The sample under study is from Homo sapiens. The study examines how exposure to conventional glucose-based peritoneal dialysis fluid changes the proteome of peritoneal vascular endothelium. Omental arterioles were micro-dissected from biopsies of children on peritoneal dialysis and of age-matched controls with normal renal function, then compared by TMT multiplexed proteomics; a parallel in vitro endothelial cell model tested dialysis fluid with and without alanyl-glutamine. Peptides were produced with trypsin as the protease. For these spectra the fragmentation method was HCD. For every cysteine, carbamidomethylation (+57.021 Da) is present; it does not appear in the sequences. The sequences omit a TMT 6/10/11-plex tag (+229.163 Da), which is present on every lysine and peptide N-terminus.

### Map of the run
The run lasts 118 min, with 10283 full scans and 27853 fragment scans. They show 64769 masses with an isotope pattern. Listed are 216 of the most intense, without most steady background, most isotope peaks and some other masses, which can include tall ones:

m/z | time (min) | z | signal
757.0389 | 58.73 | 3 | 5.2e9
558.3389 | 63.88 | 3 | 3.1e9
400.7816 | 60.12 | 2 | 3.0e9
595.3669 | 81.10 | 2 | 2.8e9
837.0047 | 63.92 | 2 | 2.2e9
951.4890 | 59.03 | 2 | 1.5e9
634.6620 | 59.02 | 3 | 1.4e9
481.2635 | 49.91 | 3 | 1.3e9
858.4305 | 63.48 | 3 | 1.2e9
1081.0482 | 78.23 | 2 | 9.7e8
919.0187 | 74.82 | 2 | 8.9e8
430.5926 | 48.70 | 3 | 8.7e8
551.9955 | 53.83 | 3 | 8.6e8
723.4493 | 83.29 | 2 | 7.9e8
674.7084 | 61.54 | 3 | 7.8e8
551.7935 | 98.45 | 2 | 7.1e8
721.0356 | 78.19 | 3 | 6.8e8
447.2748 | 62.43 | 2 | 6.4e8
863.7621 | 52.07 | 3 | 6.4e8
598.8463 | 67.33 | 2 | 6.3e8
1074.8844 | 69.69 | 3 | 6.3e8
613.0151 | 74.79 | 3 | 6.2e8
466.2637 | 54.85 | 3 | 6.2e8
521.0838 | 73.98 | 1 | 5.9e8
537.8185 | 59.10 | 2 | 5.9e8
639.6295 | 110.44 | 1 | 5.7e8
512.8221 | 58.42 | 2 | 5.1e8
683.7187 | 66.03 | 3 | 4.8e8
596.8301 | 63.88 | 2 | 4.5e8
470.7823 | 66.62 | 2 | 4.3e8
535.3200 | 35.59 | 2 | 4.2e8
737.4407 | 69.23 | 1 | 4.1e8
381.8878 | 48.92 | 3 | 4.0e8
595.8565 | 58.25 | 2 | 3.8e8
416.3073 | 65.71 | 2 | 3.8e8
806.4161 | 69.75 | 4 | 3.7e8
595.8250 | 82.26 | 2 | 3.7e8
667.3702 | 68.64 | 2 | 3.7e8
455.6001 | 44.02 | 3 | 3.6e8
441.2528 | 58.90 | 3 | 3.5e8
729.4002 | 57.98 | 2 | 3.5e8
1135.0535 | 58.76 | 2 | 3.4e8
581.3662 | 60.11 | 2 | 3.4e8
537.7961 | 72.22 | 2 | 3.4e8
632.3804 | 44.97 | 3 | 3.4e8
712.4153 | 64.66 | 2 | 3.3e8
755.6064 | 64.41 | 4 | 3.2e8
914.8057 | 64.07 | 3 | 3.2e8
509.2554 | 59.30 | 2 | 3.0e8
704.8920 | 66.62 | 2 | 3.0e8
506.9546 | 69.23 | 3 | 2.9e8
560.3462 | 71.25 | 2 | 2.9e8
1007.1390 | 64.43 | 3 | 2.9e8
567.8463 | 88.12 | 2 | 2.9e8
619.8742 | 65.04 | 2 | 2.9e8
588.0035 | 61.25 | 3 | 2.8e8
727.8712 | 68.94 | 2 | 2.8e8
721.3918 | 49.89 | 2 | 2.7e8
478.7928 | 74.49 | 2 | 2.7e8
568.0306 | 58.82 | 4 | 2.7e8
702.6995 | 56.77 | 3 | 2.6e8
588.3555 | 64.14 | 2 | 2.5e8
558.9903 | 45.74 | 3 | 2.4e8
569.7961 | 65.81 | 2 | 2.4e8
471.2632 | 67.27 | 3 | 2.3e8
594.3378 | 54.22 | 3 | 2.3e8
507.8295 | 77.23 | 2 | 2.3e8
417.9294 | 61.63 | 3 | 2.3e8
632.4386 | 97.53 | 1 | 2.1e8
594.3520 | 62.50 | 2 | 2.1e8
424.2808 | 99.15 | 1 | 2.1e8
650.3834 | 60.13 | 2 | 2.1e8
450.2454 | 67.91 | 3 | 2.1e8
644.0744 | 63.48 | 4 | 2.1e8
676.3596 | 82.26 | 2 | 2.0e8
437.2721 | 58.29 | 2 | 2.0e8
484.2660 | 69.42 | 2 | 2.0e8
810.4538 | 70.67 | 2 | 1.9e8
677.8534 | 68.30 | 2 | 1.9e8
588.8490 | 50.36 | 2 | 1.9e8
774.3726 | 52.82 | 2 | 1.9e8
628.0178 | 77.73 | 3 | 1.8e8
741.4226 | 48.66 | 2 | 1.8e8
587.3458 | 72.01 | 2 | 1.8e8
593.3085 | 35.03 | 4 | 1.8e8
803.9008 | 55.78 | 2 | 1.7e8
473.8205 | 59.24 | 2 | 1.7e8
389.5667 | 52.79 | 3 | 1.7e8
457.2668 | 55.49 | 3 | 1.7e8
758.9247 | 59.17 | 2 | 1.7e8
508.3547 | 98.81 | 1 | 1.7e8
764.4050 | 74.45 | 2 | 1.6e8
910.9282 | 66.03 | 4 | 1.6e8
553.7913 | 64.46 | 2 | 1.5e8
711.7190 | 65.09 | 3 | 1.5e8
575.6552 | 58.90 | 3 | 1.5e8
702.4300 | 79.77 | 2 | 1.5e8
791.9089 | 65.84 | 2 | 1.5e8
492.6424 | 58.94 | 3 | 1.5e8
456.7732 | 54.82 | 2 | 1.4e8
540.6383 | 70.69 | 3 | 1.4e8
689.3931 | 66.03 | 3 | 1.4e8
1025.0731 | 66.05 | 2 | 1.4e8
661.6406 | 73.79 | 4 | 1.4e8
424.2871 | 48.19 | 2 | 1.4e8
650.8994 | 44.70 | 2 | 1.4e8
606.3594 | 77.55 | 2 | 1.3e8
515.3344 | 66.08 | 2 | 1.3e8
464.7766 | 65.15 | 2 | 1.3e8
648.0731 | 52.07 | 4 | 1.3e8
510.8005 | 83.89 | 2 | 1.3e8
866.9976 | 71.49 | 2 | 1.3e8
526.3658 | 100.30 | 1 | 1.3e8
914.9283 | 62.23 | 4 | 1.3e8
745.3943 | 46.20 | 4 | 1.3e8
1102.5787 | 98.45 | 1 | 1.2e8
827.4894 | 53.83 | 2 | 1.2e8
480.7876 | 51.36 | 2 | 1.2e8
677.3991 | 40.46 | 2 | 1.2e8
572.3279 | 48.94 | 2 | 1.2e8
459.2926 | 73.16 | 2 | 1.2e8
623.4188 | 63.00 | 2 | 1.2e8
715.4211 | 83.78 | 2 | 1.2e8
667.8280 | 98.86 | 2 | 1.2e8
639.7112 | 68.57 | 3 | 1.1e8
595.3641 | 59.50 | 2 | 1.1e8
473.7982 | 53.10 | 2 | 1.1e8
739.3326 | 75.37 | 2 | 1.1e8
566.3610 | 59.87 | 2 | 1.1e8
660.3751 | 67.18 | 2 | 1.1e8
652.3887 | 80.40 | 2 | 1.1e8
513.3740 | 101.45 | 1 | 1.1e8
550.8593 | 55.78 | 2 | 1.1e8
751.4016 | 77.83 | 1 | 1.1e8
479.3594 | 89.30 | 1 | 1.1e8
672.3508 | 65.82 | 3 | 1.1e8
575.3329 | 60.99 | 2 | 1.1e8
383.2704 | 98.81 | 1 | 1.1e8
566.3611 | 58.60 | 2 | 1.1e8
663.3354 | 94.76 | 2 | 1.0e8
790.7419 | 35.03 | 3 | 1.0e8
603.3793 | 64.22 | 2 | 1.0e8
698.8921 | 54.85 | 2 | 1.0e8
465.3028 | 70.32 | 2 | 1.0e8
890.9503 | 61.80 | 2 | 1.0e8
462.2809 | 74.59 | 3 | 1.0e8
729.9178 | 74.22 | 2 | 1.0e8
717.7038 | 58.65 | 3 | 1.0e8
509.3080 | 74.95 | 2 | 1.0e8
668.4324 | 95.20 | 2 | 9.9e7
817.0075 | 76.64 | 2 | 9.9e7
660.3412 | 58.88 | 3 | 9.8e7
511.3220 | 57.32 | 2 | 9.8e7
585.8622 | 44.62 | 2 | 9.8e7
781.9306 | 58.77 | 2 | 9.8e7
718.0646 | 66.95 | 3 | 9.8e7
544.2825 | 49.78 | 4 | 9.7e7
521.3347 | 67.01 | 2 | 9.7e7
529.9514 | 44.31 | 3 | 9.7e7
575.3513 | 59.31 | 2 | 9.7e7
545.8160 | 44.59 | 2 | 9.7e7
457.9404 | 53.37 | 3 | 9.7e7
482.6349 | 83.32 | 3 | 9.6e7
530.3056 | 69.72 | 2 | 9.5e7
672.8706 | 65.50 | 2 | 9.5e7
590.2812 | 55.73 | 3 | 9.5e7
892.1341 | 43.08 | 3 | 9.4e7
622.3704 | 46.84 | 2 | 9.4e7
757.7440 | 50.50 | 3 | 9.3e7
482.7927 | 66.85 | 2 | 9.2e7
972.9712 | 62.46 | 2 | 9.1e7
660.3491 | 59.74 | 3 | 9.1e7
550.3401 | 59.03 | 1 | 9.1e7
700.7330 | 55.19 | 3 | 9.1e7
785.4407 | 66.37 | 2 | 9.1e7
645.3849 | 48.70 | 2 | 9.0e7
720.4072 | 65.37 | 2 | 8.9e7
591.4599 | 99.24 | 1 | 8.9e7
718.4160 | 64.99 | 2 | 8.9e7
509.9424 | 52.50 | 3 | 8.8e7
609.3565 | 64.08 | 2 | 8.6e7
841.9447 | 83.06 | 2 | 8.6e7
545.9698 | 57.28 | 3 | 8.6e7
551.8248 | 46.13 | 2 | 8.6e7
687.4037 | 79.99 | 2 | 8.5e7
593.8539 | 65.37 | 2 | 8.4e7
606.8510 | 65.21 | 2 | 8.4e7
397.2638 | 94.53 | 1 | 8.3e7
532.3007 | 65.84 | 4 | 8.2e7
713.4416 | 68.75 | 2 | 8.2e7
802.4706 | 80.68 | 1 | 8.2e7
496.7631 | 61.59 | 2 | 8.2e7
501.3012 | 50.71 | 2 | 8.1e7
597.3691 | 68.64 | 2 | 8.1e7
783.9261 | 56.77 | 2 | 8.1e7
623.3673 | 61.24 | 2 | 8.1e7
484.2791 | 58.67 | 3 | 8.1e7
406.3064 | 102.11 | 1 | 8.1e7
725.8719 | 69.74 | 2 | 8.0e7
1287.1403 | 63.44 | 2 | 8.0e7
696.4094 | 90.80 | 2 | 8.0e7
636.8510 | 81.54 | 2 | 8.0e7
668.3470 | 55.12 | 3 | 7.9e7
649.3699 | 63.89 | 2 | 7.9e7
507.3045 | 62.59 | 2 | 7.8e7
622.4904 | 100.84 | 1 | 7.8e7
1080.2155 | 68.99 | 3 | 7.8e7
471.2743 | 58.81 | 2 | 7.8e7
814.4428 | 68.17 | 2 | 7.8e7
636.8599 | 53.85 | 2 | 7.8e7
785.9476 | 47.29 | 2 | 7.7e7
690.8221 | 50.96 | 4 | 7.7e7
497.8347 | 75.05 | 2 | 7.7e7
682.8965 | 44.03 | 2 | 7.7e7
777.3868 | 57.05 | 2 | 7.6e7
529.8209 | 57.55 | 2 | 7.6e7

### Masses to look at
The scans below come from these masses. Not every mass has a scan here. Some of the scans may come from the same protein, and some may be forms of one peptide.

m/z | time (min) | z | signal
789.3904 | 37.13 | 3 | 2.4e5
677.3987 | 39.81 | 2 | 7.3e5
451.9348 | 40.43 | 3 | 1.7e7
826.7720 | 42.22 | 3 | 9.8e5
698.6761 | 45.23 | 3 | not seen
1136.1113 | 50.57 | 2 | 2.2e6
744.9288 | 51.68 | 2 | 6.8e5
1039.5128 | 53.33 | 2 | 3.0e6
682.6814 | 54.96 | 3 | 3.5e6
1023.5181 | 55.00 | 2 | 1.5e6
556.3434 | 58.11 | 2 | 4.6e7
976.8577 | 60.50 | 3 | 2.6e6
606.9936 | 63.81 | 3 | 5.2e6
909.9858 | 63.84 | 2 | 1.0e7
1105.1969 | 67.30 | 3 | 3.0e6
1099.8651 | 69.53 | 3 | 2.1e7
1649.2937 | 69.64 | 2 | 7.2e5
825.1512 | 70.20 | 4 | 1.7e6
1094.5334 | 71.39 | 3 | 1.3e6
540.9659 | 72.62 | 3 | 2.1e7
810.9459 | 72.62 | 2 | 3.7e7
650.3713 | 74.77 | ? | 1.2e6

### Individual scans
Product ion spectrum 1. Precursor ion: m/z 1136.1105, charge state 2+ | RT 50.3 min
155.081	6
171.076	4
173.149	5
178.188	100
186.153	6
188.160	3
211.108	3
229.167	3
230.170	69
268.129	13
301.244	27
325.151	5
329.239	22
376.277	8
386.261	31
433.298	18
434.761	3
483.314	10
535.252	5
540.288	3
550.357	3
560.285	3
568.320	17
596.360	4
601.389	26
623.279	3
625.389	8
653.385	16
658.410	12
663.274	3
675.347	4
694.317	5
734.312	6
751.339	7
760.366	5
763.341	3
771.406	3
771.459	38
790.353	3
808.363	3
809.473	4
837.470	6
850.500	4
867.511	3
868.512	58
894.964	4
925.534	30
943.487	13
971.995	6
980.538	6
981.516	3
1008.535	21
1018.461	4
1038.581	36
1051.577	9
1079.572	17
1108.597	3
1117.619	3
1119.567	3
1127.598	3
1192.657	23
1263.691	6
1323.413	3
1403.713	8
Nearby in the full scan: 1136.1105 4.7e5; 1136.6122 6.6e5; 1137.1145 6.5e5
Best match: VGPP[+15.9949]GPSGNAGPP[+15.9949]GPP[+15.9949]GPAGK
Confidence: leaning
From: Collagen alpha-1(I) chain (COL1A1, P02452), if the peptide is right
Matched peaks:
  155.081 internal-GP
  171.076 internal-P[+15.9949]G
  211.108 internal-PP[+15.9949]
  230.170 tag ion
  268.129 internal-GPP[+15.9949]
  301.244 a1
  325.151 internal-GPP[+15.9949]G
  329.239 b1
  376.277 y1
  386.261 b2
  433.298 y2
  483.314 b3
  535.252 internal-PP[+15.9949]GPP[+15.9949]G
  568.320 y10^2
  596.360 b4
  601.389 y4
  625.389 a5
  653.385 b5
  658.410 y5
  771.459 y6
  809.473 a7
  837.470 b7
  868.512 y7
  894.964 y18^2
  925.534 y8
  943.487 y19^2
  971.995 y20^2
  980.538 a9
  1008.535 b9
  1038.581 y9
  1051.577 a10
  1079.572 b10
  1119.567 b11-NH3
  1127.598 parent-NH3^2
  1192.657 y11
  1263.691 y12
  1403.713 b14

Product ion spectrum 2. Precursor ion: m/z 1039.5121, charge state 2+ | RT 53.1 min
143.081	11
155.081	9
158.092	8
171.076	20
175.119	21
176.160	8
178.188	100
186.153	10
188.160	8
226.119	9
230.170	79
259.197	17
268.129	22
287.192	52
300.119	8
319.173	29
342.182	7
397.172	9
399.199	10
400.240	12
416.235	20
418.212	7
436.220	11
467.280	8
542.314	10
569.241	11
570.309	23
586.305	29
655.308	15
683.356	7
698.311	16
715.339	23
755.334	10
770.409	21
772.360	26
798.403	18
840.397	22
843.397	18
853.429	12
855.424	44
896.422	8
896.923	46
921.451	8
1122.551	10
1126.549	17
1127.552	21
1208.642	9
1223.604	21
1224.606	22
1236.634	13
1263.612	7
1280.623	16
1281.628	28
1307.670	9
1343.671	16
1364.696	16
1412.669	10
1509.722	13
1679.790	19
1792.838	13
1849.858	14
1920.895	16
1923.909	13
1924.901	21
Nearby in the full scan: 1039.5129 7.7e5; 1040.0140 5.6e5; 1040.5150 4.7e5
Best match: GP[+15.9949]P[+15.9949]GPMGPP[+15.9949]GLAGPP[+15.9949]GESGR
Confidence: leaning
From: Collagen alpha-1(I) chain (COL1A1, P02452), if the peptide is right
Matched peaks:
  158.092 y1-NH3
  175.119 y1
  226.119 internal-AGP
  230.170 tag ion
  259.197 a1
  268.129 internal-P[+15.9949]GP
  287.192 b1
  300.119 internal-P[+15.9949]GE
  319.173 y3
  397.172 internal-PP[+15.9949]GE
  400.240 b2
  542.314 a4
  569.241 internal-P[+15.9949]P[+15.9949]GPMG
  570.309 b4
  698.311 y7-NH3
  715.339 y7
  755.334 y8-NH3
  770.409 a6
  772.360 y8
  798.403 b6
  843.397 y9
  855.424 b7
  896.422 y19^2
  1122.551 b10
  1126.549 y12
  1127.552 y12+i
  1223.604 y13
  1224.606 y13+i
  1280.623 y14

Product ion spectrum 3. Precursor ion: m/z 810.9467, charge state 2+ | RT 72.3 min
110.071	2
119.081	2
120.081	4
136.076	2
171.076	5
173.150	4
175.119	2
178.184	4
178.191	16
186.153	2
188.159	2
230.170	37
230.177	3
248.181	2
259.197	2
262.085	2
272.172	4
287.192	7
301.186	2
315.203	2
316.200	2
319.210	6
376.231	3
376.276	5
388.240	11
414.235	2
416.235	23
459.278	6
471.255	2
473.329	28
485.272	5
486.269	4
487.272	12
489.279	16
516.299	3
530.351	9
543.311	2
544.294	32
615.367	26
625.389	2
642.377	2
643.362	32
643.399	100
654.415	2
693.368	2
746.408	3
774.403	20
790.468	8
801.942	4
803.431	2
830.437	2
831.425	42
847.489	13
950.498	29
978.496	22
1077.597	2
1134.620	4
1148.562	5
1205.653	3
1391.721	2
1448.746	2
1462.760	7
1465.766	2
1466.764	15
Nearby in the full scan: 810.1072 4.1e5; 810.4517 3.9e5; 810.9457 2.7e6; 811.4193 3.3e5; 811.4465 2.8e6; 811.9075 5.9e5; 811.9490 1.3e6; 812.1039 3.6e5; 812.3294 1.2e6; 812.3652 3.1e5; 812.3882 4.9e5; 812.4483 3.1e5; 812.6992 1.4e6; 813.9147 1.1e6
Best match: GQ[+0.9840]AGVMGFP[+15.9949]GPK
Confidence: confident
From: Collagen alpha-1(I) chain (COL1A1, P02452)
Matched peaks:
  120.081 immonium F
  171.076 internal-P[+15.9949]G
  230.170 tag ion
  259.197 a1
  287.192 b1
  376.276 y1
  388.240 a2
  416.235 b2
  459.278 a3
  473.329 y2
  487.272 b3
  516.299 a4
  530.351 y3
  544.294 b4
  615.367 a5
  625.389 y4-H2O
  643.362 b5
  643.399 y4
  746.408 a6
  774.403 b6
  790.468 y5
  801.942 parent-H2O^2
  803.431 a7
  831.425 b7
  847.489 y6
  950.498 a8
  978.496 b8
  1077.597 y8
  1134.620 y9
  1148.562 b10
  1205.653 y10

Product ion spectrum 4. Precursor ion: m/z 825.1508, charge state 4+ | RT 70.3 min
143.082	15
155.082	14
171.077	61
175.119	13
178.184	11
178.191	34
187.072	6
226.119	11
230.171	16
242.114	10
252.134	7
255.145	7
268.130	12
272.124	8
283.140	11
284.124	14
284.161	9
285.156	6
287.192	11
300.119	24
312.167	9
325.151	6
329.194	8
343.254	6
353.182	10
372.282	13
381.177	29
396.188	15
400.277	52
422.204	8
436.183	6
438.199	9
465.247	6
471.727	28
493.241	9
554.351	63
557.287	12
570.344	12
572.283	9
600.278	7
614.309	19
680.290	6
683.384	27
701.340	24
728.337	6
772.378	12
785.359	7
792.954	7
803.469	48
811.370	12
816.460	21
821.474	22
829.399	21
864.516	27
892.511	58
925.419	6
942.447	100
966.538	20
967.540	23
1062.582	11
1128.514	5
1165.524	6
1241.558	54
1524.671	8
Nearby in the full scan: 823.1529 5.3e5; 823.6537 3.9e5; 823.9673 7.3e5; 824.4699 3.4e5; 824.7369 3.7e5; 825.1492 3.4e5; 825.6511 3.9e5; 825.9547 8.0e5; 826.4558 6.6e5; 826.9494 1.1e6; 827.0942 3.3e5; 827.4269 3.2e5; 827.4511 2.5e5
Best match: GLPGPP[+15.9949]GAP[+15.9949]GPQGFQGPPGEP[+15.9949]GEP[+15.9949]GASGPMGPR
Confidence: tentative
Close rivals: GLP[+15.9949]GPPGAP[+15.9949]GPQGFQGPPGEP[+15.9949]GEP[+15.9949]GASGPMGPR (doubtful)
From: Collagen alpha-1(I) chain (COL1A1, P02452), if the peptide is right
Matched peaks for the leading candidate:
  143.082 internal-P[+15.9949]G-CO
  155.082 internal-PG
  171.077 internal-P[+15.9949]G
  175.119 y1
  187.072 internal-GE
  226.119 internal-PQ
  230.171 tag ion
  242.114 internal-P[+15.9949]GA
  252.134 internal-PGP
  255.145 y2-NH3
  268.130 internal-GPP[+15.9949]
  283.140 internal-GPQ
  284.124 internal-PGE
  287.192 b1
  300.119 internal-GEP[+15.9949]
  312.167 y3-NH3
  325.151 internal-GPP[+15.9949]G
  329.194 y3
  372.282 a2
  381.177 internal-PPGE
  396.188 internal-P[+15.9949]GPQ
  400.277 b2
  422.204 internal-PGPP[+15.9949]G
  471.727 y10^2
  493.241 internal-PGPP[+15.9949]GA
  554.351 b4
  557.287 y5
  600.278 internal-P[+15.9949]GPQGF
  614.309 y6
  701.340 y7
  772.378 y8
  803.469 b7-H2O
  811.370 y17^2
  821.474 b7
  829.399 y9
  864.516 a8
  892.511 b8
  925.419 y10-NH3
  942.447 y10
  1062.582 b10
  1128.514 y12
  1241.558 y13
  1524.671 y16

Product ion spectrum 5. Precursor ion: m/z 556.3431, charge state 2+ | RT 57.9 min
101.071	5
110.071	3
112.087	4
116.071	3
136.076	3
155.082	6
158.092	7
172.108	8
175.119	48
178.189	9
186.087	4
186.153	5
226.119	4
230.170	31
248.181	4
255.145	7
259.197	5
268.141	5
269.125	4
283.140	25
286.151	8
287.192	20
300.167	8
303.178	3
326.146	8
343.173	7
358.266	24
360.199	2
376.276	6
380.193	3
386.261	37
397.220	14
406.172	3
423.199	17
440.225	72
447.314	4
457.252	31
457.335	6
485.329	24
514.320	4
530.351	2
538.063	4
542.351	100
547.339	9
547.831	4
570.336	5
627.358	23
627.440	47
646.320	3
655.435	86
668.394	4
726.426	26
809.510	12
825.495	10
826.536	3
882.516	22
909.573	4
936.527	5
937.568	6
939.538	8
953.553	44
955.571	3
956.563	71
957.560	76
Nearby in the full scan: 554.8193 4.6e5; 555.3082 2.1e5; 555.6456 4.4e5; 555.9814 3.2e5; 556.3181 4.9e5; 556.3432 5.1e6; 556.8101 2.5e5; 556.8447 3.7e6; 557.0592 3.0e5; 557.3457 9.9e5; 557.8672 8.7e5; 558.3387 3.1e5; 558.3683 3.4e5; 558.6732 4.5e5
Best match: GVVGLPGQR
Confidence: confident
From: Collagen alpha-1(I) chain (COL1A1, P02452)
Matched peaks:
  101.071 immonium Q
  112.087 immonium R-NH3
  155.082 internal-PG
  158.092 y1-NH3
  175.119 y1
  186.087 internal-GQ
  230.170 tag ion
  259.197 a1
  283.140 internal-PGQ
  286.151 y2-NH3
  287.192 b1
  303.178 y2
  343.173 y3-NH3
  358.266 a2
  360.199 y3
  386.261 b2
  440.225 y4-NH3
  457.252 y4
  457.335 a3
  485.329 b3
  542.351 b4
  547.339 parent-H2O^2
  547.831 parent-NH3^2
  570.336 y5
  627.358 y6
  627.440 a5
  655.435 b5
  726.426 y7
  809.510 b7
  825.495 y8
  909.573 a8
  937.568 b8

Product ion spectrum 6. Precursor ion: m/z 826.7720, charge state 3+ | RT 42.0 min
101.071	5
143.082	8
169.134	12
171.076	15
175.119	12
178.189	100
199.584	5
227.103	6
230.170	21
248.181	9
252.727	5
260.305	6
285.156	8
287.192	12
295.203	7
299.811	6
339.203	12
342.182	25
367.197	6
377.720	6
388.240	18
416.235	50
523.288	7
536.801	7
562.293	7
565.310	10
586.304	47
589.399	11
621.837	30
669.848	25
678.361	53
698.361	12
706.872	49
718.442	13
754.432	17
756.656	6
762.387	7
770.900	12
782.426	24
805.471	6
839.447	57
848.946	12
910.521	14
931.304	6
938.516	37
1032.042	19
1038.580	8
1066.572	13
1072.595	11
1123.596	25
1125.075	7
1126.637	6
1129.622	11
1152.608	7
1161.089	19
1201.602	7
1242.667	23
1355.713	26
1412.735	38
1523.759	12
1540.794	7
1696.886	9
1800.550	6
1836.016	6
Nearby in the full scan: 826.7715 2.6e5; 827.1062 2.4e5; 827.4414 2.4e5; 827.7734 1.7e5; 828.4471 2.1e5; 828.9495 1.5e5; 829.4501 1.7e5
Best match: GEP[+15.9949]GPVGVQGP[+15.9949]P[+15.9949]GPAGEEGKR
Confidence: leaning
From: Collagen alpha-1(I) chain (COL1A1, P02452), if the peptide is right
Matched peaks:
  101.071 immonium Q
  143.082 internal-P[+15.9949]G-CO
  171.076 internal-P[+15.9949]G
  175.119 y1
  227.103 internal-P[+15.9949]P[+15.9949]
  230.170 tag ion
  285.156 internal-GVQ
  287.192 b1
  295.203 y3^2
  367.197 internal-P[+15.9949]GPV
  388.240 a2
  416.235 b2
  523.288 internal-P[+15.9949]GPVGV
  536.801 y8^2
  565.310 y9^2
  586.304 b4
  589.399 y3
  621.837 y10^2
  669.848 y11-NH3^2
  678.361 y11^2
  698.361 y12-NH3^2
  706.872 y12^2
  718.442 y4
  754.432 a6
  762.387 y13-NH3^2
  770.900 y13^2
  782.426 b6
  839.447 b7
  848.946 y15^2
  910.521 a8
  938.516 b8
  1032.042 y19^2
  1038.580 a9
  1066.572 b9
  1072.595 y8
  1123.596 b10
  1129.622 y9
  1152.608 b20^2
  1242.667 y10
  1355.713 y11
  1412.735 y12
  1523.759 y13-NH3
  1540.794 y13
  1696.886 y15

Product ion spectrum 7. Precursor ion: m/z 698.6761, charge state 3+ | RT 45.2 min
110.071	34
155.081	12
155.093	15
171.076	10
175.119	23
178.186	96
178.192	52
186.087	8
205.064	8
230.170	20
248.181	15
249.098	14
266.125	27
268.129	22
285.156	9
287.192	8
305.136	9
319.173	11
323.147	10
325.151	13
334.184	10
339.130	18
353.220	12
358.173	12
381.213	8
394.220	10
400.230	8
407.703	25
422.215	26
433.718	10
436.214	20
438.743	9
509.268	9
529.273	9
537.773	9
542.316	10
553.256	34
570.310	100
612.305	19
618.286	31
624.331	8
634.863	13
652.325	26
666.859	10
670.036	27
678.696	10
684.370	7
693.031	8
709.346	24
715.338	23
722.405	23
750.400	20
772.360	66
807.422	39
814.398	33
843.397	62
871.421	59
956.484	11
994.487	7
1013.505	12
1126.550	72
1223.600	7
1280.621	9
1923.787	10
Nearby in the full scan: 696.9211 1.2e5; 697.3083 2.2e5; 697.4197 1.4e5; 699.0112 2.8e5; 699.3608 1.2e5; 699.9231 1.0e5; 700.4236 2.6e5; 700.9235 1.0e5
Best match: GP[+15.9949]P[+15.9949]GPM[+15.9949]GPP[+15.9949]GLAGPP[+15.9949]GESGR
Confidence: leaning
From: Collagen alpha-1(I) chain (COL1A1, P02452), if the peptide is right
Matched peaks:
  155.081 internal-GP
  171.076 internal-P[+15.9949]G
  175.119 y1
  205.064 internal-M[+15.9949]G
  230.170 tag ion
  268.129 internal-P[+15.9949]GP
  287.192 b1
  319.173 y3
  325.151 internal-GPP[+15.9949]G
  358.173 y7^2
  381.213 internal-PP[+15.9949]GL
  542.316 a4
  570.310 b4
  612.305 y13^2
  618.286 y6
  715.338 y7
  750.400 b6-CH4SO
  772.360 y8
  807.422 b7-CH4SO
  814.398 b6
  843.397 y9
  871.421 b7
  956.484 y10
  1013.505 y11
  1126.550 y12
  1223.600 y13
  1280.621 y14

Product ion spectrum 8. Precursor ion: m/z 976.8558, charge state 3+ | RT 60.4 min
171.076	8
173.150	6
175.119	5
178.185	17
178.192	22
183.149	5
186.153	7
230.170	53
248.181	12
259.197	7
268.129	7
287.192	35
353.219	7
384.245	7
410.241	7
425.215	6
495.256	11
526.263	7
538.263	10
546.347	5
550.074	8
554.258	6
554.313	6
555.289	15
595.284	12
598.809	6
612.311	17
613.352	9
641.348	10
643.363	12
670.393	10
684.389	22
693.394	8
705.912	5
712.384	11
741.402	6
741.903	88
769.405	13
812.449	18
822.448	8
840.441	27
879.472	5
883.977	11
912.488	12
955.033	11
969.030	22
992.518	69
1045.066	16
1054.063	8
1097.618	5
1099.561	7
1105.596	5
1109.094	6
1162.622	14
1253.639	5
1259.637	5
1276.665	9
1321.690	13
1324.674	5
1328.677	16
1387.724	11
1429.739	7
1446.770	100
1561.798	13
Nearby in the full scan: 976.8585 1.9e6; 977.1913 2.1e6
Best match: GPP[+15.9949]GSAGAP[+15.9949]GKDGLNGLP[+15.9949]GPIGP[+15.9949]P[+15.9949]GPR
Confidence: tentative
Close rivals: GPP[+15.9949]GSAGAP[+15.9949]GKDGLNGLP[+15.9949]GPIGPP[+15.9949]GP[+15.9949]R (doubtful)
From: Collagen alpha-1(I) chain (COL1A1, P02452), if the peptide is right
Matched peaks for the leading candidate:
  171.076 internal-P[+15.9949]G
  175.119 y1
  230.170 tag ion
  259.197 a1
  268.129 internal-PP[+15.9949]G
  287.192 b1
  384.245 b2
  425.215 y4-NH3
  538.263 y5-NH3
  554.313 b4
  555.289 y5
  595.284 y6-NH3
  612.311 y6
  613.352 a5
  641.348 b5
  643.363 internal-P[+15.9949]GKD
  684.389 b11^2
  712.384 b6
  741.903 b12^2
  769.405 b7
  812.449 a8
  822.448 y8
  840.441 b8
  879.472 y9
  883.977 b15^2
  912.488 b16^2
  969.030 b17^2
  992.518 y10
  1045.066 y19^2
  1054.063 b19^2
  1105.596 y11
  1109.094 y21^2
  1162.622 y12
  1259.637 y13-NH3
  1276.665 y13
  1321.690 y26^2
  1429.739 y15-NH3
  1446.770 y15
  1561.798 y16

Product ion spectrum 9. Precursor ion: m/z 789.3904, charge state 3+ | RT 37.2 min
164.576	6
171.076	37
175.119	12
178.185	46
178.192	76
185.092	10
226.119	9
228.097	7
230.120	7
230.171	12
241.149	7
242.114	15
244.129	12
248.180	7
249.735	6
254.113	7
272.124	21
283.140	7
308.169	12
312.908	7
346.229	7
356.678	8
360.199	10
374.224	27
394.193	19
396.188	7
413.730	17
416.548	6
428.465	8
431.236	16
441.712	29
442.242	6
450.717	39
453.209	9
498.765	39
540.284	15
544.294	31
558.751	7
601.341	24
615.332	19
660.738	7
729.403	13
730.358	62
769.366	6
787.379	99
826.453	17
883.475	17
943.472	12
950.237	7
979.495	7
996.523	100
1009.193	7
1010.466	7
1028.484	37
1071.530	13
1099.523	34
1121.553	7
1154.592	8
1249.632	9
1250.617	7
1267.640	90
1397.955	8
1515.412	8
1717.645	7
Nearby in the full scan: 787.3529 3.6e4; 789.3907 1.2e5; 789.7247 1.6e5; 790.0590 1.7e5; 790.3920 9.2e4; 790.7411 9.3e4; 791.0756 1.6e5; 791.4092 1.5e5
Best match: GSP[+15.9949]GADGP[+15.9949]AGAP[+15.9949]GTP[+15.9949]GPQGIAGQR
Confidence: leaning
From: Collagen alpha-1(I) chain (COL1A1, P02452), if the peptide is right
Matched peaks:
  171.076 internal-P[+15.9949]G
  175.119 y1
  185.092 internal-P[+15.9949]A
  226.119 internal-PQ
  230.171 tag ion
  242.114 internal-P[+15.9949]GA
  254.113 internal-P[+15.9949]GT-H2O
  272.124 internal-P[+15.9949]GT
  283.140 internal-GPQ
  346.229 a2
  360.199 y3
  374.224 b2
  396.188 internal-P[+15.9949]GPQ
  413.730 y8^2
  431.236 y4
  442.242 y9^2
  453.209 internal-P[+15.9949]GPQG
  498.765 y10^2
  540.284 y11-H2O^2
  544.294 b4
  601.341 y6
  615.332 b5
  729.403 y7
  730.358 b6
  769.366 b7-H2O
  787.379 b7
  826.453 y8
  883.475 y9
  979.495 y10-NH3
  996.523 y10
  1010.466 b10-H2O
  1028.484 b10
  1071.530 a11
  1099.523 b11
  1154.592 y12
  1249.632 y13-H2O
  1250.617 y13-NH3
  1267.640 y13

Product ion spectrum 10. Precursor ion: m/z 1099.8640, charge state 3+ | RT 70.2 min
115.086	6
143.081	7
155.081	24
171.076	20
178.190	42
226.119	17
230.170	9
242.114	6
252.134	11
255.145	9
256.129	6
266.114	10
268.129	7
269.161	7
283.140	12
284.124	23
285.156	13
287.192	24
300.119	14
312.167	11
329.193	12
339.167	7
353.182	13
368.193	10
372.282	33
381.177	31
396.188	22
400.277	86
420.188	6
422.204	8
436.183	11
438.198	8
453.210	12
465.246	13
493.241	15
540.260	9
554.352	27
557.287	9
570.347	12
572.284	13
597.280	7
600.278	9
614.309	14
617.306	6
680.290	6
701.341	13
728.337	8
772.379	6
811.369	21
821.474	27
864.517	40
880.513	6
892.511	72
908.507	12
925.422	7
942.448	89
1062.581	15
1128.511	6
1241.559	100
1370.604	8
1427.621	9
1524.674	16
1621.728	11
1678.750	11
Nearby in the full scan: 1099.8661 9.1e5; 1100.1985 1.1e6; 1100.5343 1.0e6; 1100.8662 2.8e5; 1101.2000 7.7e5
Best match: GLPGPP[+15.9949]GAP[+15.9949]GPQGFQGPPGEP[+15.9949]GEP[+15.9949]GASGPMGPR
Confidence: tentative
Close rivals: GLP[+15.9949]GPPGAP[+15.9949]GPQGFQGPPGEP[+15.9949]GEP[+15.9949]GASGPMGPR (doubtful)
From: Collagen alpha-1(I) chain (COL1A1, P02452), if the peptide is right
Matched peaks for the leading candidate:
  143.081 internal-P[+15.9949]G-CO
  155.081 internal-PG
  171.076 internal-P[+15.9949]G
  226.119 internal-PQ
  230.170 tag ion
  242.114 internal-P[+15.9949]GA
  252.134 internal-PGP
  255.145 y2-NH3
  266.114 internal-PGE-H2O
  268.129 internal-GPP[+15.9949]
  283.140 internal-GPQ
  284.124 internal-PGE
  287.192 b1
  300.119 internal-GEP[+15.9949]
  312.167 y3-NH3
  329.193 y3
  339.167 internal-PP[+15.9949]GA
  372.282 a2
  381.177 internal-PPGE
  396.188 internal-P[+15.9949]GPQ
  400.277 b2
  422.204 internal-PGPP[+15.9949]G
  453.210 internal-P[+15.9949]GPQG
  493.241 internal-PGPP[+15.9949]GA
  540.260 y5-NH3
  554.352 b4
  557.287 y5
  597.280 y6-NH3
  600.278 internal-P[+15.9949]GPQGF
  614.309 y6
  701.341 y7
  772.379 y8
  811.369 y17^2
  821.474 b7
  864.517 a8
  892.511 b8
  925.422 y10-NH3
  942.448 y10
  1062.581 b10
  1128.511 y12
  1241.559 y13
  1370.604 y14
  1427.621 y15
  1524.674 y16
  1621.728 y17
  1678.750 y18

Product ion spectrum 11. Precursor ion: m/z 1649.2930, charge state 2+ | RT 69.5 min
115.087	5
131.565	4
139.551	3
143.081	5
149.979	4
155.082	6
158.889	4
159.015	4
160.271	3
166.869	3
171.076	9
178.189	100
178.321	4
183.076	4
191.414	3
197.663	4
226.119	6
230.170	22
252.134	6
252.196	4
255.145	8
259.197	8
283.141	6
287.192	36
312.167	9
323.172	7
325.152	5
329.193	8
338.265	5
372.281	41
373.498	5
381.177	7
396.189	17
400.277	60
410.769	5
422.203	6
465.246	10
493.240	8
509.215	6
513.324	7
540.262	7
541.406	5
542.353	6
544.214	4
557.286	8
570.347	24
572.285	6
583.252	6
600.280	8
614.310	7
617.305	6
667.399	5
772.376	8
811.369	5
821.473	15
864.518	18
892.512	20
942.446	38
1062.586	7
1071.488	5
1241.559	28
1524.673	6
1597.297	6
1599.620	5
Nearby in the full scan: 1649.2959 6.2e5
Best match: GLP[+15.9949]GPPGAP[+15.9949]GPQGFQGPPGEP[+15.9949]GEP[+15.9949]GASGPMGPR
Confidence: leaning
From: Collagen alpha-1(I) chain (COL1A1, P02452), if the peptide is right
Matched peaks:
  143.081 internal-P[+15.9949]G-CO
  155.082 internal-GP
  171.076 internal-P[+15.9949]G
  226.119 internal-PQ
  230.170 tag ion
  252.134 internal-GPP
  255.145 y2-NH3
  259.197 a1
  283.141 internal-GPQ
  287.192 b1
  312.167 y3-NH3
  323.172 internal-PPGA
  329.193 y3
  372.281 a2
  381.177 internal-PPGE
  396.189 internal-P[+15.9949]GPQ
  400.277 b2
  422.203 internal-P[+15.9949]GPPG
  493.240 internal-P[+15.9949]GPPGA
  513.324 b3
  540.262 y5-NH3
  542.353 a4
  557.286 y5
  570.347 b4
  600.280 internal-P[+15.9949]GPQGF
  614.310 y6
  667.399 b5
  772.376 y8
  811.369 y17^2
  821.473 b7
  864.518 a8
  892.512 b8
  942.446 y10
  1062.586 b10
  1071.488 y11
  1241.559 y13
  1524.673 y16

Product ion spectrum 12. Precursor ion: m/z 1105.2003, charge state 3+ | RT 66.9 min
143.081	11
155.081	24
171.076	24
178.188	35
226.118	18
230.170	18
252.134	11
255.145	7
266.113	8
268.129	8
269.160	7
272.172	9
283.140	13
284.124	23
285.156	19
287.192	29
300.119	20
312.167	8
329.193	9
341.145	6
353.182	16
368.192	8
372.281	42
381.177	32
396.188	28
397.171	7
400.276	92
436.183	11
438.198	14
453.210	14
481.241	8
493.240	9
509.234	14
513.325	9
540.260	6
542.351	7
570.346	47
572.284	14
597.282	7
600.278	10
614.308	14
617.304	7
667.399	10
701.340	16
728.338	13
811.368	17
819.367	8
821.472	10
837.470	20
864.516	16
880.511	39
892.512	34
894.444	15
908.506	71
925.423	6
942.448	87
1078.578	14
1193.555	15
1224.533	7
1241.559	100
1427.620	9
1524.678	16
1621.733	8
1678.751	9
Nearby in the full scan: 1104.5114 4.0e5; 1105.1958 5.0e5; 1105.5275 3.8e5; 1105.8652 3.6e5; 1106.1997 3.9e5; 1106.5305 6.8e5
Best match: GLP[+15.9949]GPP[+15.9949]GAP[+15.9949]GPQGFQGPPGEP[+15.9949]GEP[+15.9949]GASGPMGPR
Confidence: leaning
From: Collagen alpha-1(I) chain (COL1A1, P02452), if the peptide is right
Matched peaks:
  143.081 internal-P[+15.9949]G-CO
  155.081 internal-GP
  171.076 internal-P[+15.9949]G
  226.118 internal-PQ
  230.170 tag ion
  252.134 internal-GPP
  255.145 y2-NH3
  266.113 internal-PGE-H2O
  268.129 internal-P[+15.9949]GP
  272.172 y2
  283.140 internal-GPQ
  284.124 internal-PGE
  287.192 b1
  300.119 internal-GEP[+15.9949]
  312.167 y3-NH3
  329.193 y3
  372.281 a2
  381.177 internal-P[+15.9949]GPP[+15.9949]
  396.188 internal-P[+15.9949]GPQ
  397.171 internal-PGEP[+15.9949]
  400.276 b2
  438.198 internal-P[+15.9949]GPP[+15.9949]G
  453.210 internal-P[+15.9949]GPQG
  509.234 internal-P[+15.9949]GPP[+15.9949]GA
  513.325 b3
  540.260 y5-NH3
  542.351 a4
  570.346 b4
  597.282 y6-NH3
  600.278 internal-P[+15.9949]GPQGF
  614.308 y6
  667.399 b5
  701.340 y7
  811.368 y17^2
  837.470 b7
  880.511 a8
  908.506 b8
  925.423 y10-NH3
  942.448 y10
  1078.578 b10
  1224.533 y13-NH3
  1241.559 y13
  1427.620 y15
  1524.678 y16
  1621.733 y17
  1678.751 y18

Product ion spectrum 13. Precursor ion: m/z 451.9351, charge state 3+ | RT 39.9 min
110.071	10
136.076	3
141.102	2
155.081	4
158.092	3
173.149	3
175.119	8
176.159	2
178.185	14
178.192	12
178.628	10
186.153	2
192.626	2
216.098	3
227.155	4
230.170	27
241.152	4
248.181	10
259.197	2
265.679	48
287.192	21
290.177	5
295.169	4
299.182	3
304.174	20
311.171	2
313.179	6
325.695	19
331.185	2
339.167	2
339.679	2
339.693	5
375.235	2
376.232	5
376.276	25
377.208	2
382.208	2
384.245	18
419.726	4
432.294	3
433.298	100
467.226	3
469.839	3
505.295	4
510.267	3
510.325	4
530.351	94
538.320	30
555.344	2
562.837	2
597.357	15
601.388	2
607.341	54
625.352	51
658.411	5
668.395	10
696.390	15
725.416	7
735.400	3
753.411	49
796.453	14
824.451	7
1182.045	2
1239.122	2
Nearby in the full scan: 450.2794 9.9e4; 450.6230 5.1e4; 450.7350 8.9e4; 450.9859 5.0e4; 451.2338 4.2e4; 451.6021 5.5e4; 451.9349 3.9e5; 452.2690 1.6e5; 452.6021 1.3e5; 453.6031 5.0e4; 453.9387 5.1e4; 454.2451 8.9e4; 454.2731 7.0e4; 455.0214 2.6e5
Best match: GPPGSAGAPGK
Confidence: confident
From: Collagen alpha-1(I) chain (COL1A1, P02452)
Matched peaks:
  155.081 internal-PG
  216.098 internal-GSA
  230.170 tag ion
  259.197 a1
  265.679 y3^2
  287.192 b1
  339.167 internal-PPGS
  376.276 y1
  384.245 b2
  433.298 y2
  467.226 internal-PPGSAG
  510.325 a4
  530.351 y3
  538.320 b4
  597.357 a5
  601.388 y4
  607.341 b5-H2O
  625.352 b5
  658.411 y5
  668.395 a6
  696.390 b6
  725.416 a7
  735.400 b7-H2O
  753.411 b7
  796.453 a8
  824.451 b8

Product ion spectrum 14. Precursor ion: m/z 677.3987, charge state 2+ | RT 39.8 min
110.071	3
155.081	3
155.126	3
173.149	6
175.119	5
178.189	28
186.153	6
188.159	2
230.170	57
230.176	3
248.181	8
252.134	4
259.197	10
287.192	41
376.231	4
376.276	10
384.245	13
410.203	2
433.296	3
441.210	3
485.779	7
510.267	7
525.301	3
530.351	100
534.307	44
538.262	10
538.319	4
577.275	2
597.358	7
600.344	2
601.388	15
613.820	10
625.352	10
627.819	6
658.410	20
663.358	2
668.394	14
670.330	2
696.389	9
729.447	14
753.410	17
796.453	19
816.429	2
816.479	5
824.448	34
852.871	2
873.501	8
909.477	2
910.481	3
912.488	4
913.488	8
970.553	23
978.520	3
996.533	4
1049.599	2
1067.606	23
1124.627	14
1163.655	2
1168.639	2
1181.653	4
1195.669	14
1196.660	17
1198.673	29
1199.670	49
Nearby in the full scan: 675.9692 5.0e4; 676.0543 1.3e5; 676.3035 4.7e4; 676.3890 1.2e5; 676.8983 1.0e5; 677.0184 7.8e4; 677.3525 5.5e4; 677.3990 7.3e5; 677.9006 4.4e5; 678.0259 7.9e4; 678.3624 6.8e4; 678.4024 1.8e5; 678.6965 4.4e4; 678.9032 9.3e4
The same neutral mass as scan 13, at another charge and at about the same time. The peaks in common include that scan's b6, b7, b8, y1, y2, y3, y4 and y5.
Best match: GPPGSAGAPGK
Confidence: confident
From: Collagen alpha-1(I) chain (COL1A1, P02452)
Matched peaks:
  155.081 internal-PG
  230.170 tag ion
  252.134 internal-PPG
  259.197 a1
  287.192 b1
  376.276 y1
  384.245 b2
  410.203 internal-PPGSA
  433.296 y2
  441.210 internal-PGSAGA
  485.779 y9^2
  525.301 y10-H2O^2
  530.351 y3
  534.307 y10^2
  538.319 b4
  597.358 a5
  601.388 y4
  625.352 b5
  658.410 y5
  668.394 parent-H2O^2
  696.389 b6
  729.447 y6
  753.410 b7
  796.453 a8
  816.479 y7
  824.448 b8
  873.501 y8
  970.553 y9
  978.520 b10
  1049.599 y10-H2O
  1067.606 y10

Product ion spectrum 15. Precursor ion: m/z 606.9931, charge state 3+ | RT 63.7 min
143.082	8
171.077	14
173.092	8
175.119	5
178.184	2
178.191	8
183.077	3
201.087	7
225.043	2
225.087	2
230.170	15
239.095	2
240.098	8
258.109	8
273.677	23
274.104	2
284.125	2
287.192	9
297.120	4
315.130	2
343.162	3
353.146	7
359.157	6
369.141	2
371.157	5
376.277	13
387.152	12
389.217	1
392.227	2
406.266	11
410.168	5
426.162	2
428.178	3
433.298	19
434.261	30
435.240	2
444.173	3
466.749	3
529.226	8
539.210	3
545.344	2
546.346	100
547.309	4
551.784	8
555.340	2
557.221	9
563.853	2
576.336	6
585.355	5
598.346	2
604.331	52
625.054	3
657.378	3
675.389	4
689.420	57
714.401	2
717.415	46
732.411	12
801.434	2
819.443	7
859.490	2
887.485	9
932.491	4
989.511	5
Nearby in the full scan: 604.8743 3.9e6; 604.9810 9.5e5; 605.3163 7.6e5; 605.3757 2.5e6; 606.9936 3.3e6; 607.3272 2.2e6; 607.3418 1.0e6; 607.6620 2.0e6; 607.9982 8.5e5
Best match: GFP[+15.9949]GLP[+15.9949]GP[+15.9949]SGEP[+15.9949]GK
Confidence: fairly confident
From: Collagen alpha-1(I) chain (COL1A1, P02452) (or a close relative)
Matched peaks:
  143.082 internal-P[+15.9949]G-CO
  171.077 internal-P[+15.9949]G
  173.092 internal-P[+15.9949]S-CO
  183.077 internal-P[+15.9949]S-H2O
  201.087 internal-P[+15.9949]S
  230.170 tag ion
  240.098 internal-GP[+15.9949]S-H2O
  258.109 internal-GP[+15.9949]S
  273.677 y3^2
  274.104 internal-SGE
  284.125 internal-P[+15.9949]GP[+15.9949]
  287.192 b1
  315.130 internal-GP[+15.9949]SG
  371.157 internal-P[+15.9949]GP[+15.9949]S
  376.277 y1
  387.152 internal-P[+15.9949]SGE
  406.266 a2
  428.178 internal-P[+15.9949]GP[+15.9949]SG
  433.298 y2
  434.261 b2
  466.749 y7^2
  546.346 y3
  547.309 b3
  551.784 y9^2
  557.221 internal-P[+15.9949]GP[+15.9949]SGE
  576.336 a4
  604.331 b4
  657.378 y4-H2O
  675.389 y4
  689.420 a5
  714.401 y5-H2O
  717.415 b5
  732.411 y5
  801.434 y6-H2O
  819.443 y6
  859.490 a7
  887.485 b7
  932.491 y7
  989.511 y8

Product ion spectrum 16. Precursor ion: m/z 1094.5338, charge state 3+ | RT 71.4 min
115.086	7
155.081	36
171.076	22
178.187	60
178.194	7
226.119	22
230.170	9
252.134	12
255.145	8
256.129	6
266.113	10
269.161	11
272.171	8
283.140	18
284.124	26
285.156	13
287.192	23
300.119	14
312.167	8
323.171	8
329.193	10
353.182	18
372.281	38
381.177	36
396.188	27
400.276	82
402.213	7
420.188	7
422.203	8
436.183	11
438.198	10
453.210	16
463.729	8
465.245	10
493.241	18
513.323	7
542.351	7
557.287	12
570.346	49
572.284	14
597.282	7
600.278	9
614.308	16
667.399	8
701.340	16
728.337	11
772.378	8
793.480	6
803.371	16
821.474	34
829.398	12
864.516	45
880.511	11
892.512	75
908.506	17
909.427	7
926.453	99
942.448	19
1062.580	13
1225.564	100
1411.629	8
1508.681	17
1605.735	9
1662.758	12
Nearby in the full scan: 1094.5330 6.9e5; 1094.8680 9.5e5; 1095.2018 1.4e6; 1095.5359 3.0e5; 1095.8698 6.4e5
Best match: GLP[+15.9949]GPPGAP[+15.9949]GPQGFQGPPGEP[+15.9949]GEPGASGPMGPR
Confidence: leaning
From: Collagen alpha-1(I) chain (COL1A1, P02452), if the peptide is right
Matched peaks:
  155.081 internal-GP
  171.076 internal-P[+15.9949]G
  226.119 internal-PQ
  230.170 tag ion
  252.134 internal-GPP
  255.145 y2-NH3
  266.113 internal-PGE-H2O
  272.171 y2
  283.140 internal-GPQ
  284.124 internal-PGE
  287.192 b1
  300.119 internal-GEP[+15.9949]
  312.167 y3-NH3
  323.171 internal-PPGA
  329.193 y3
  372.281 a2
  381.177 internal-PPGE
  396.188 internal-P[+15.9949]GPQ
  400.276 b2
  422.203 internal-P[+15.9949]GPPG
  453.210 internal-P[+15.9949]GPQG
  463.729 y10^2
  493.241 internal-P[+15.9949]GPPGA
  513.323 b3
  542.351 a4
  557.287 y5
  570.346 b4
  597.282 y6-NH3
  600.278 internal-P[+15.9949]GPQGF
  614.308 y6
  667.399 b5
  701.340 y7
  772.378 y8
  793.480 a7
  803.371 y17^2
  821.474 b7
  829.398 y9
  864.516 a8
  892.512 b8
  909.427 y10-NH3
  926.453 y10
  1062.580 b10
  1225.564 y13
  1411.629 y15
  1508.681 y16
  1605.735 y17
  1662.758 y18

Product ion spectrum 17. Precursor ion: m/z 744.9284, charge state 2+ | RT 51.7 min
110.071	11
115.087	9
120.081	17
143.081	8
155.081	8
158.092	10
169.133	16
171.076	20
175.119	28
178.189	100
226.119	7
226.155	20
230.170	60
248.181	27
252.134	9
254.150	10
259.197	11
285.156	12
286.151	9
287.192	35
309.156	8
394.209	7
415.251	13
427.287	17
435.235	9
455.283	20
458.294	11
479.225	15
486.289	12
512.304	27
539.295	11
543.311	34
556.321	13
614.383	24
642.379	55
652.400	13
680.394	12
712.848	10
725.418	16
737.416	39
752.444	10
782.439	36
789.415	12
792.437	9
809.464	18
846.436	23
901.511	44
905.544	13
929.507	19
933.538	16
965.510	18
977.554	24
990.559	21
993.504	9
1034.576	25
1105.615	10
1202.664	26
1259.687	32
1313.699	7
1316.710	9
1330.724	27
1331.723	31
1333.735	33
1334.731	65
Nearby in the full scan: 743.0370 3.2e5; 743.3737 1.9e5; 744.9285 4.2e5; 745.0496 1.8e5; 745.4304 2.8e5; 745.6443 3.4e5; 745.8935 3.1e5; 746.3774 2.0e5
Best match: GPAGPAGPVGPVGAR
Confidence: confident
From: Collagen alpha-1(I) chain (COL1A1, P02452)
Matched peaks:
  158.092 y1-NH3
  175.119 y1
  226.119 internal-PAG
  230.170 tag ion
  254.150 internal-GPV
  259.197 a1
  286.151 y3-NH3
  287.192 b1
  394.209 internal-PAGPA
  427.287 a3
  455.283 b3
  512.304 b4
  539.295 y6-NH3
  556.321 y6
  652.400 a6
  680.394 b6
  737.416 b7
  752.444 y8
  792.437 y9-NH3
  809.464 y9
  905.544 a9
  933.538 b9
  977.554 y11
  990.559 b10
  1034.576 y12
  1105.615 y13
  1202.664 y14

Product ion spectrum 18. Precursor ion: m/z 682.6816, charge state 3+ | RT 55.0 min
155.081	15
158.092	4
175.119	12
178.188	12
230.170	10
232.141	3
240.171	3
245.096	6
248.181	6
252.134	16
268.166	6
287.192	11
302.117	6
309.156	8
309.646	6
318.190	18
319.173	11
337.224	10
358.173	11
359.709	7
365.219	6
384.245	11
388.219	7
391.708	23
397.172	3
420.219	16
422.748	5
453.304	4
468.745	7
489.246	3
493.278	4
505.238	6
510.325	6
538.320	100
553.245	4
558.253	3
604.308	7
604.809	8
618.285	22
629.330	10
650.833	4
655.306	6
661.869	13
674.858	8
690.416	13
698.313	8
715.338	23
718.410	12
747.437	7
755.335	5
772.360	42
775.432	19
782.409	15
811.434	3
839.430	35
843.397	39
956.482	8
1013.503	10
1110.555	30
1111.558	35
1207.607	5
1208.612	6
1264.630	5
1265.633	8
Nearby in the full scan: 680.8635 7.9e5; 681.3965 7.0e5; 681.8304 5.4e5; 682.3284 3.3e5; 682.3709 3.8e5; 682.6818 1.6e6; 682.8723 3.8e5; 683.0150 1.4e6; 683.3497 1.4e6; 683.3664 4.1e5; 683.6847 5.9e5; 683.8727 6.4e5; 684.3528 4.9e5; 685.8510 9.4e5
Best match: GPPGPM[+15.9949]GPPGLAGPP[+15.9949]GESGR
Confidence: fairly confident
Close rivals: GPPGP[+15.9949]MGPPGLAGPP[+15.9949]GESGR (doubtful)
From: Collagen alpha-1(I) chain (COL1A1, P02452)
Matched peaks for the leading candidate:
  155.081 internal-PG
  158.092 y1-NH3
  175.119 y1
  230.170 tag ion
  232.141 y2
  245.096 internal-PM[+15.9949]
  252.134 internal-PPG
  268.166 internal-PGL
  287.192 b1
  302.117 internal-GPM[+15.9949]
  309.156 internal-GPPG
  309.646 y6^2
  319.173 y3
  358.173 y7^2
  365.219 internal-PPGL
  384.245 b2
  397.172 internal-PP[+15.9949]GE
  453.304 a3
  493.278 internal-PPGLAG
  505.238 y5
  510.325 a4
  538.320 b4
  553.245 internal-PPGPM[+15.9949]G
  604.308 y13^2
  604.809 y13^2+i
  618.285 y6
  698.313 y7-NH3
  715.338 y7
  718.410 b6-CH4SO
  755.335 y8-NH3
  772.360 y8
  775.432 b7-CH4SO
  782.409 b6
  811.434 a7
  839.430 b7
  843.397 y9
  956.482 y10
  1013.503 y11
  1110.555 y12
  1111.558 y12+i
  1207.607 y13
  1208.612 y13+i
  1264.630 y14
  1265.633 y14+i

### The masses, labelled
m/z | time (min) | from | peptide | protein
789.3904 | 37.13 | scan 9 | GSP[+15.9949]GADGP[+15.9949]AGAP[+15.9949]GTP[+15.9949]GPQGIAGQR (uncertain) | COL1A1, if the peptide is right
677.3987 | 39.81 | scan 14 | GPPGSAGAPGK | COL1A1
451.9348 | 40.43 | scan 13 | GPPGSAGAPGK | COL1A1
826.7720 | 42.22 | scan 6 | GEP[+15.9949]GPVGVQGP[+15.9949]P[+15.9949]GPAGEEGKR (uncertain) | COL1A1, if the peptide is right
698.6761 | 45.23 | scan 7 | GP[+15.9949]P[+15.9949]GPM[+15.9949]GPP[+15.9949]GLAGPP[+15.9949]GESGR (uncertain) | COL1A1, if the peptide is right
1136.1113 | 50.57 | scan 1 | VGPP[+15.9949]GPSGNAGPP[+15.9949]GPP[+15.9949]GPAGK (uncertain) | COL1A1, if the peptide is right
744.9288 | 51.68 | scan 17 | GPAGPAGPVGPVGAR | COL1A1
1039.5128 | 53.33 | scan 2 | GP[+15.9949]P[+15.9949]GPMGPP[+15.9949]GLAGPP[+15.9949]GESGR (uncertain) | COL1A1, if the peptide is right
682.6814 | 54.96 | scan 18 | GPPGPM[+15.9949]GPPGLAGPP[+15.9949]GESGR (site uncertain) | COL1A1
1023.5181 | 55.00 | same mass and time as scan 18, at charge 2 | GPPGPM[+15.9949]GPPGLAGPP[+15.9949]GESGR (site uncertain) | COL1A1
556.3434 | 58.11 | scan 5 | GVVGLPGQR | COL1A1
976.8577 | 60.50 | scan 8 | GPP[+15.9949]GSAGAP[+15.9949]GKDGLNGLP[+15.9949]GPIGP[+15.9949]P[+15.9949]GPR (uncertain) | COL1A1, if the peptide is right
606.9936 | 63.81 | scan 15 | GFP[+15.9949]GLP[+15.9949]GP[+15.9949]SGEP[+15.9949]GK | COL1A1 (or a close relative)
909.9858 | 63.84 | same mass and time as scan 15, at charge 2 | GFP[+15.9949]GLP[+15.9949]GP[+15.9949]SGEP[+15.9949]GK | COL1A1 (or a close relative)
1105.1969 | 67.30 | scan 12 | GLP[+15.9949]GPP[+15.9949]GAP[+15.9949]GPQGFQGPPGEP[+15.9949]GEP[+15.9949]GASGPMGPR (uncertain) | COL1A1, if the peptide is right
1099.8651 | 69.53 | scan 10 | GLPGPP[+15.9949]GAP[+15.9949]GPQGFQGPPGEP[+15.9949]GEP[+15.9949]GASGPMGPR (only a guess) | COL1A1, if the peptide is right
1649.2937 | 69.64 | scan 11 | GLP[+15.9949]GPPGAP[+15.9949]GPQGFQGPPGEP[+15.9949]GEP[+15.9949]GASGPMGPR (uncertain) | COL1A1, if the peptide is right
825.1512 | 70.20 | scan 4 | GLPGPP[+15.9949]GAP[+15.9949]GPQGFQGPPGEP[+15.9949]GEP[+15.9949]GASGPMGPR (uncertain) | COL1A1, if the peptide is right
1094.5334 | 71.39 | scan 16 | GLP[+15.9949]GPPGAP[+15.9949]GPQGFQGPPGEP[+15.9949]GEPGASGPMGPR (uncertain) | COL1A1, if the peptide is right
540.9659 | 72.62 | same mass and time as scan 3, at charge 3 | GQ[+0.9840]AGVMGFP[+15.9949]GPK | COL1A1
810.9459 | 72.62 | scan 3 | GQ[+0.9840]AGVMGFP[+15.9949]GPK | COL1A1
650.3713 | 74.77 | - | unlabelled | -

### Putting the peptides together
- Scans 3, 5, 13, 14, 15, 17 and 18: 6 peptides of Collagen alpha-1(I) chain (COL1A1, P02452). These scans cover residues 575-586, 959-967, 971-984, 995-1014, 1070-1084 and 1142-1152 of its 1464 residues. 1 of the peptides could also come from a close relative. Scans 1, 2, 4, 6, 7, 8, 9, 10, 11, 12 and 16 may belong here too.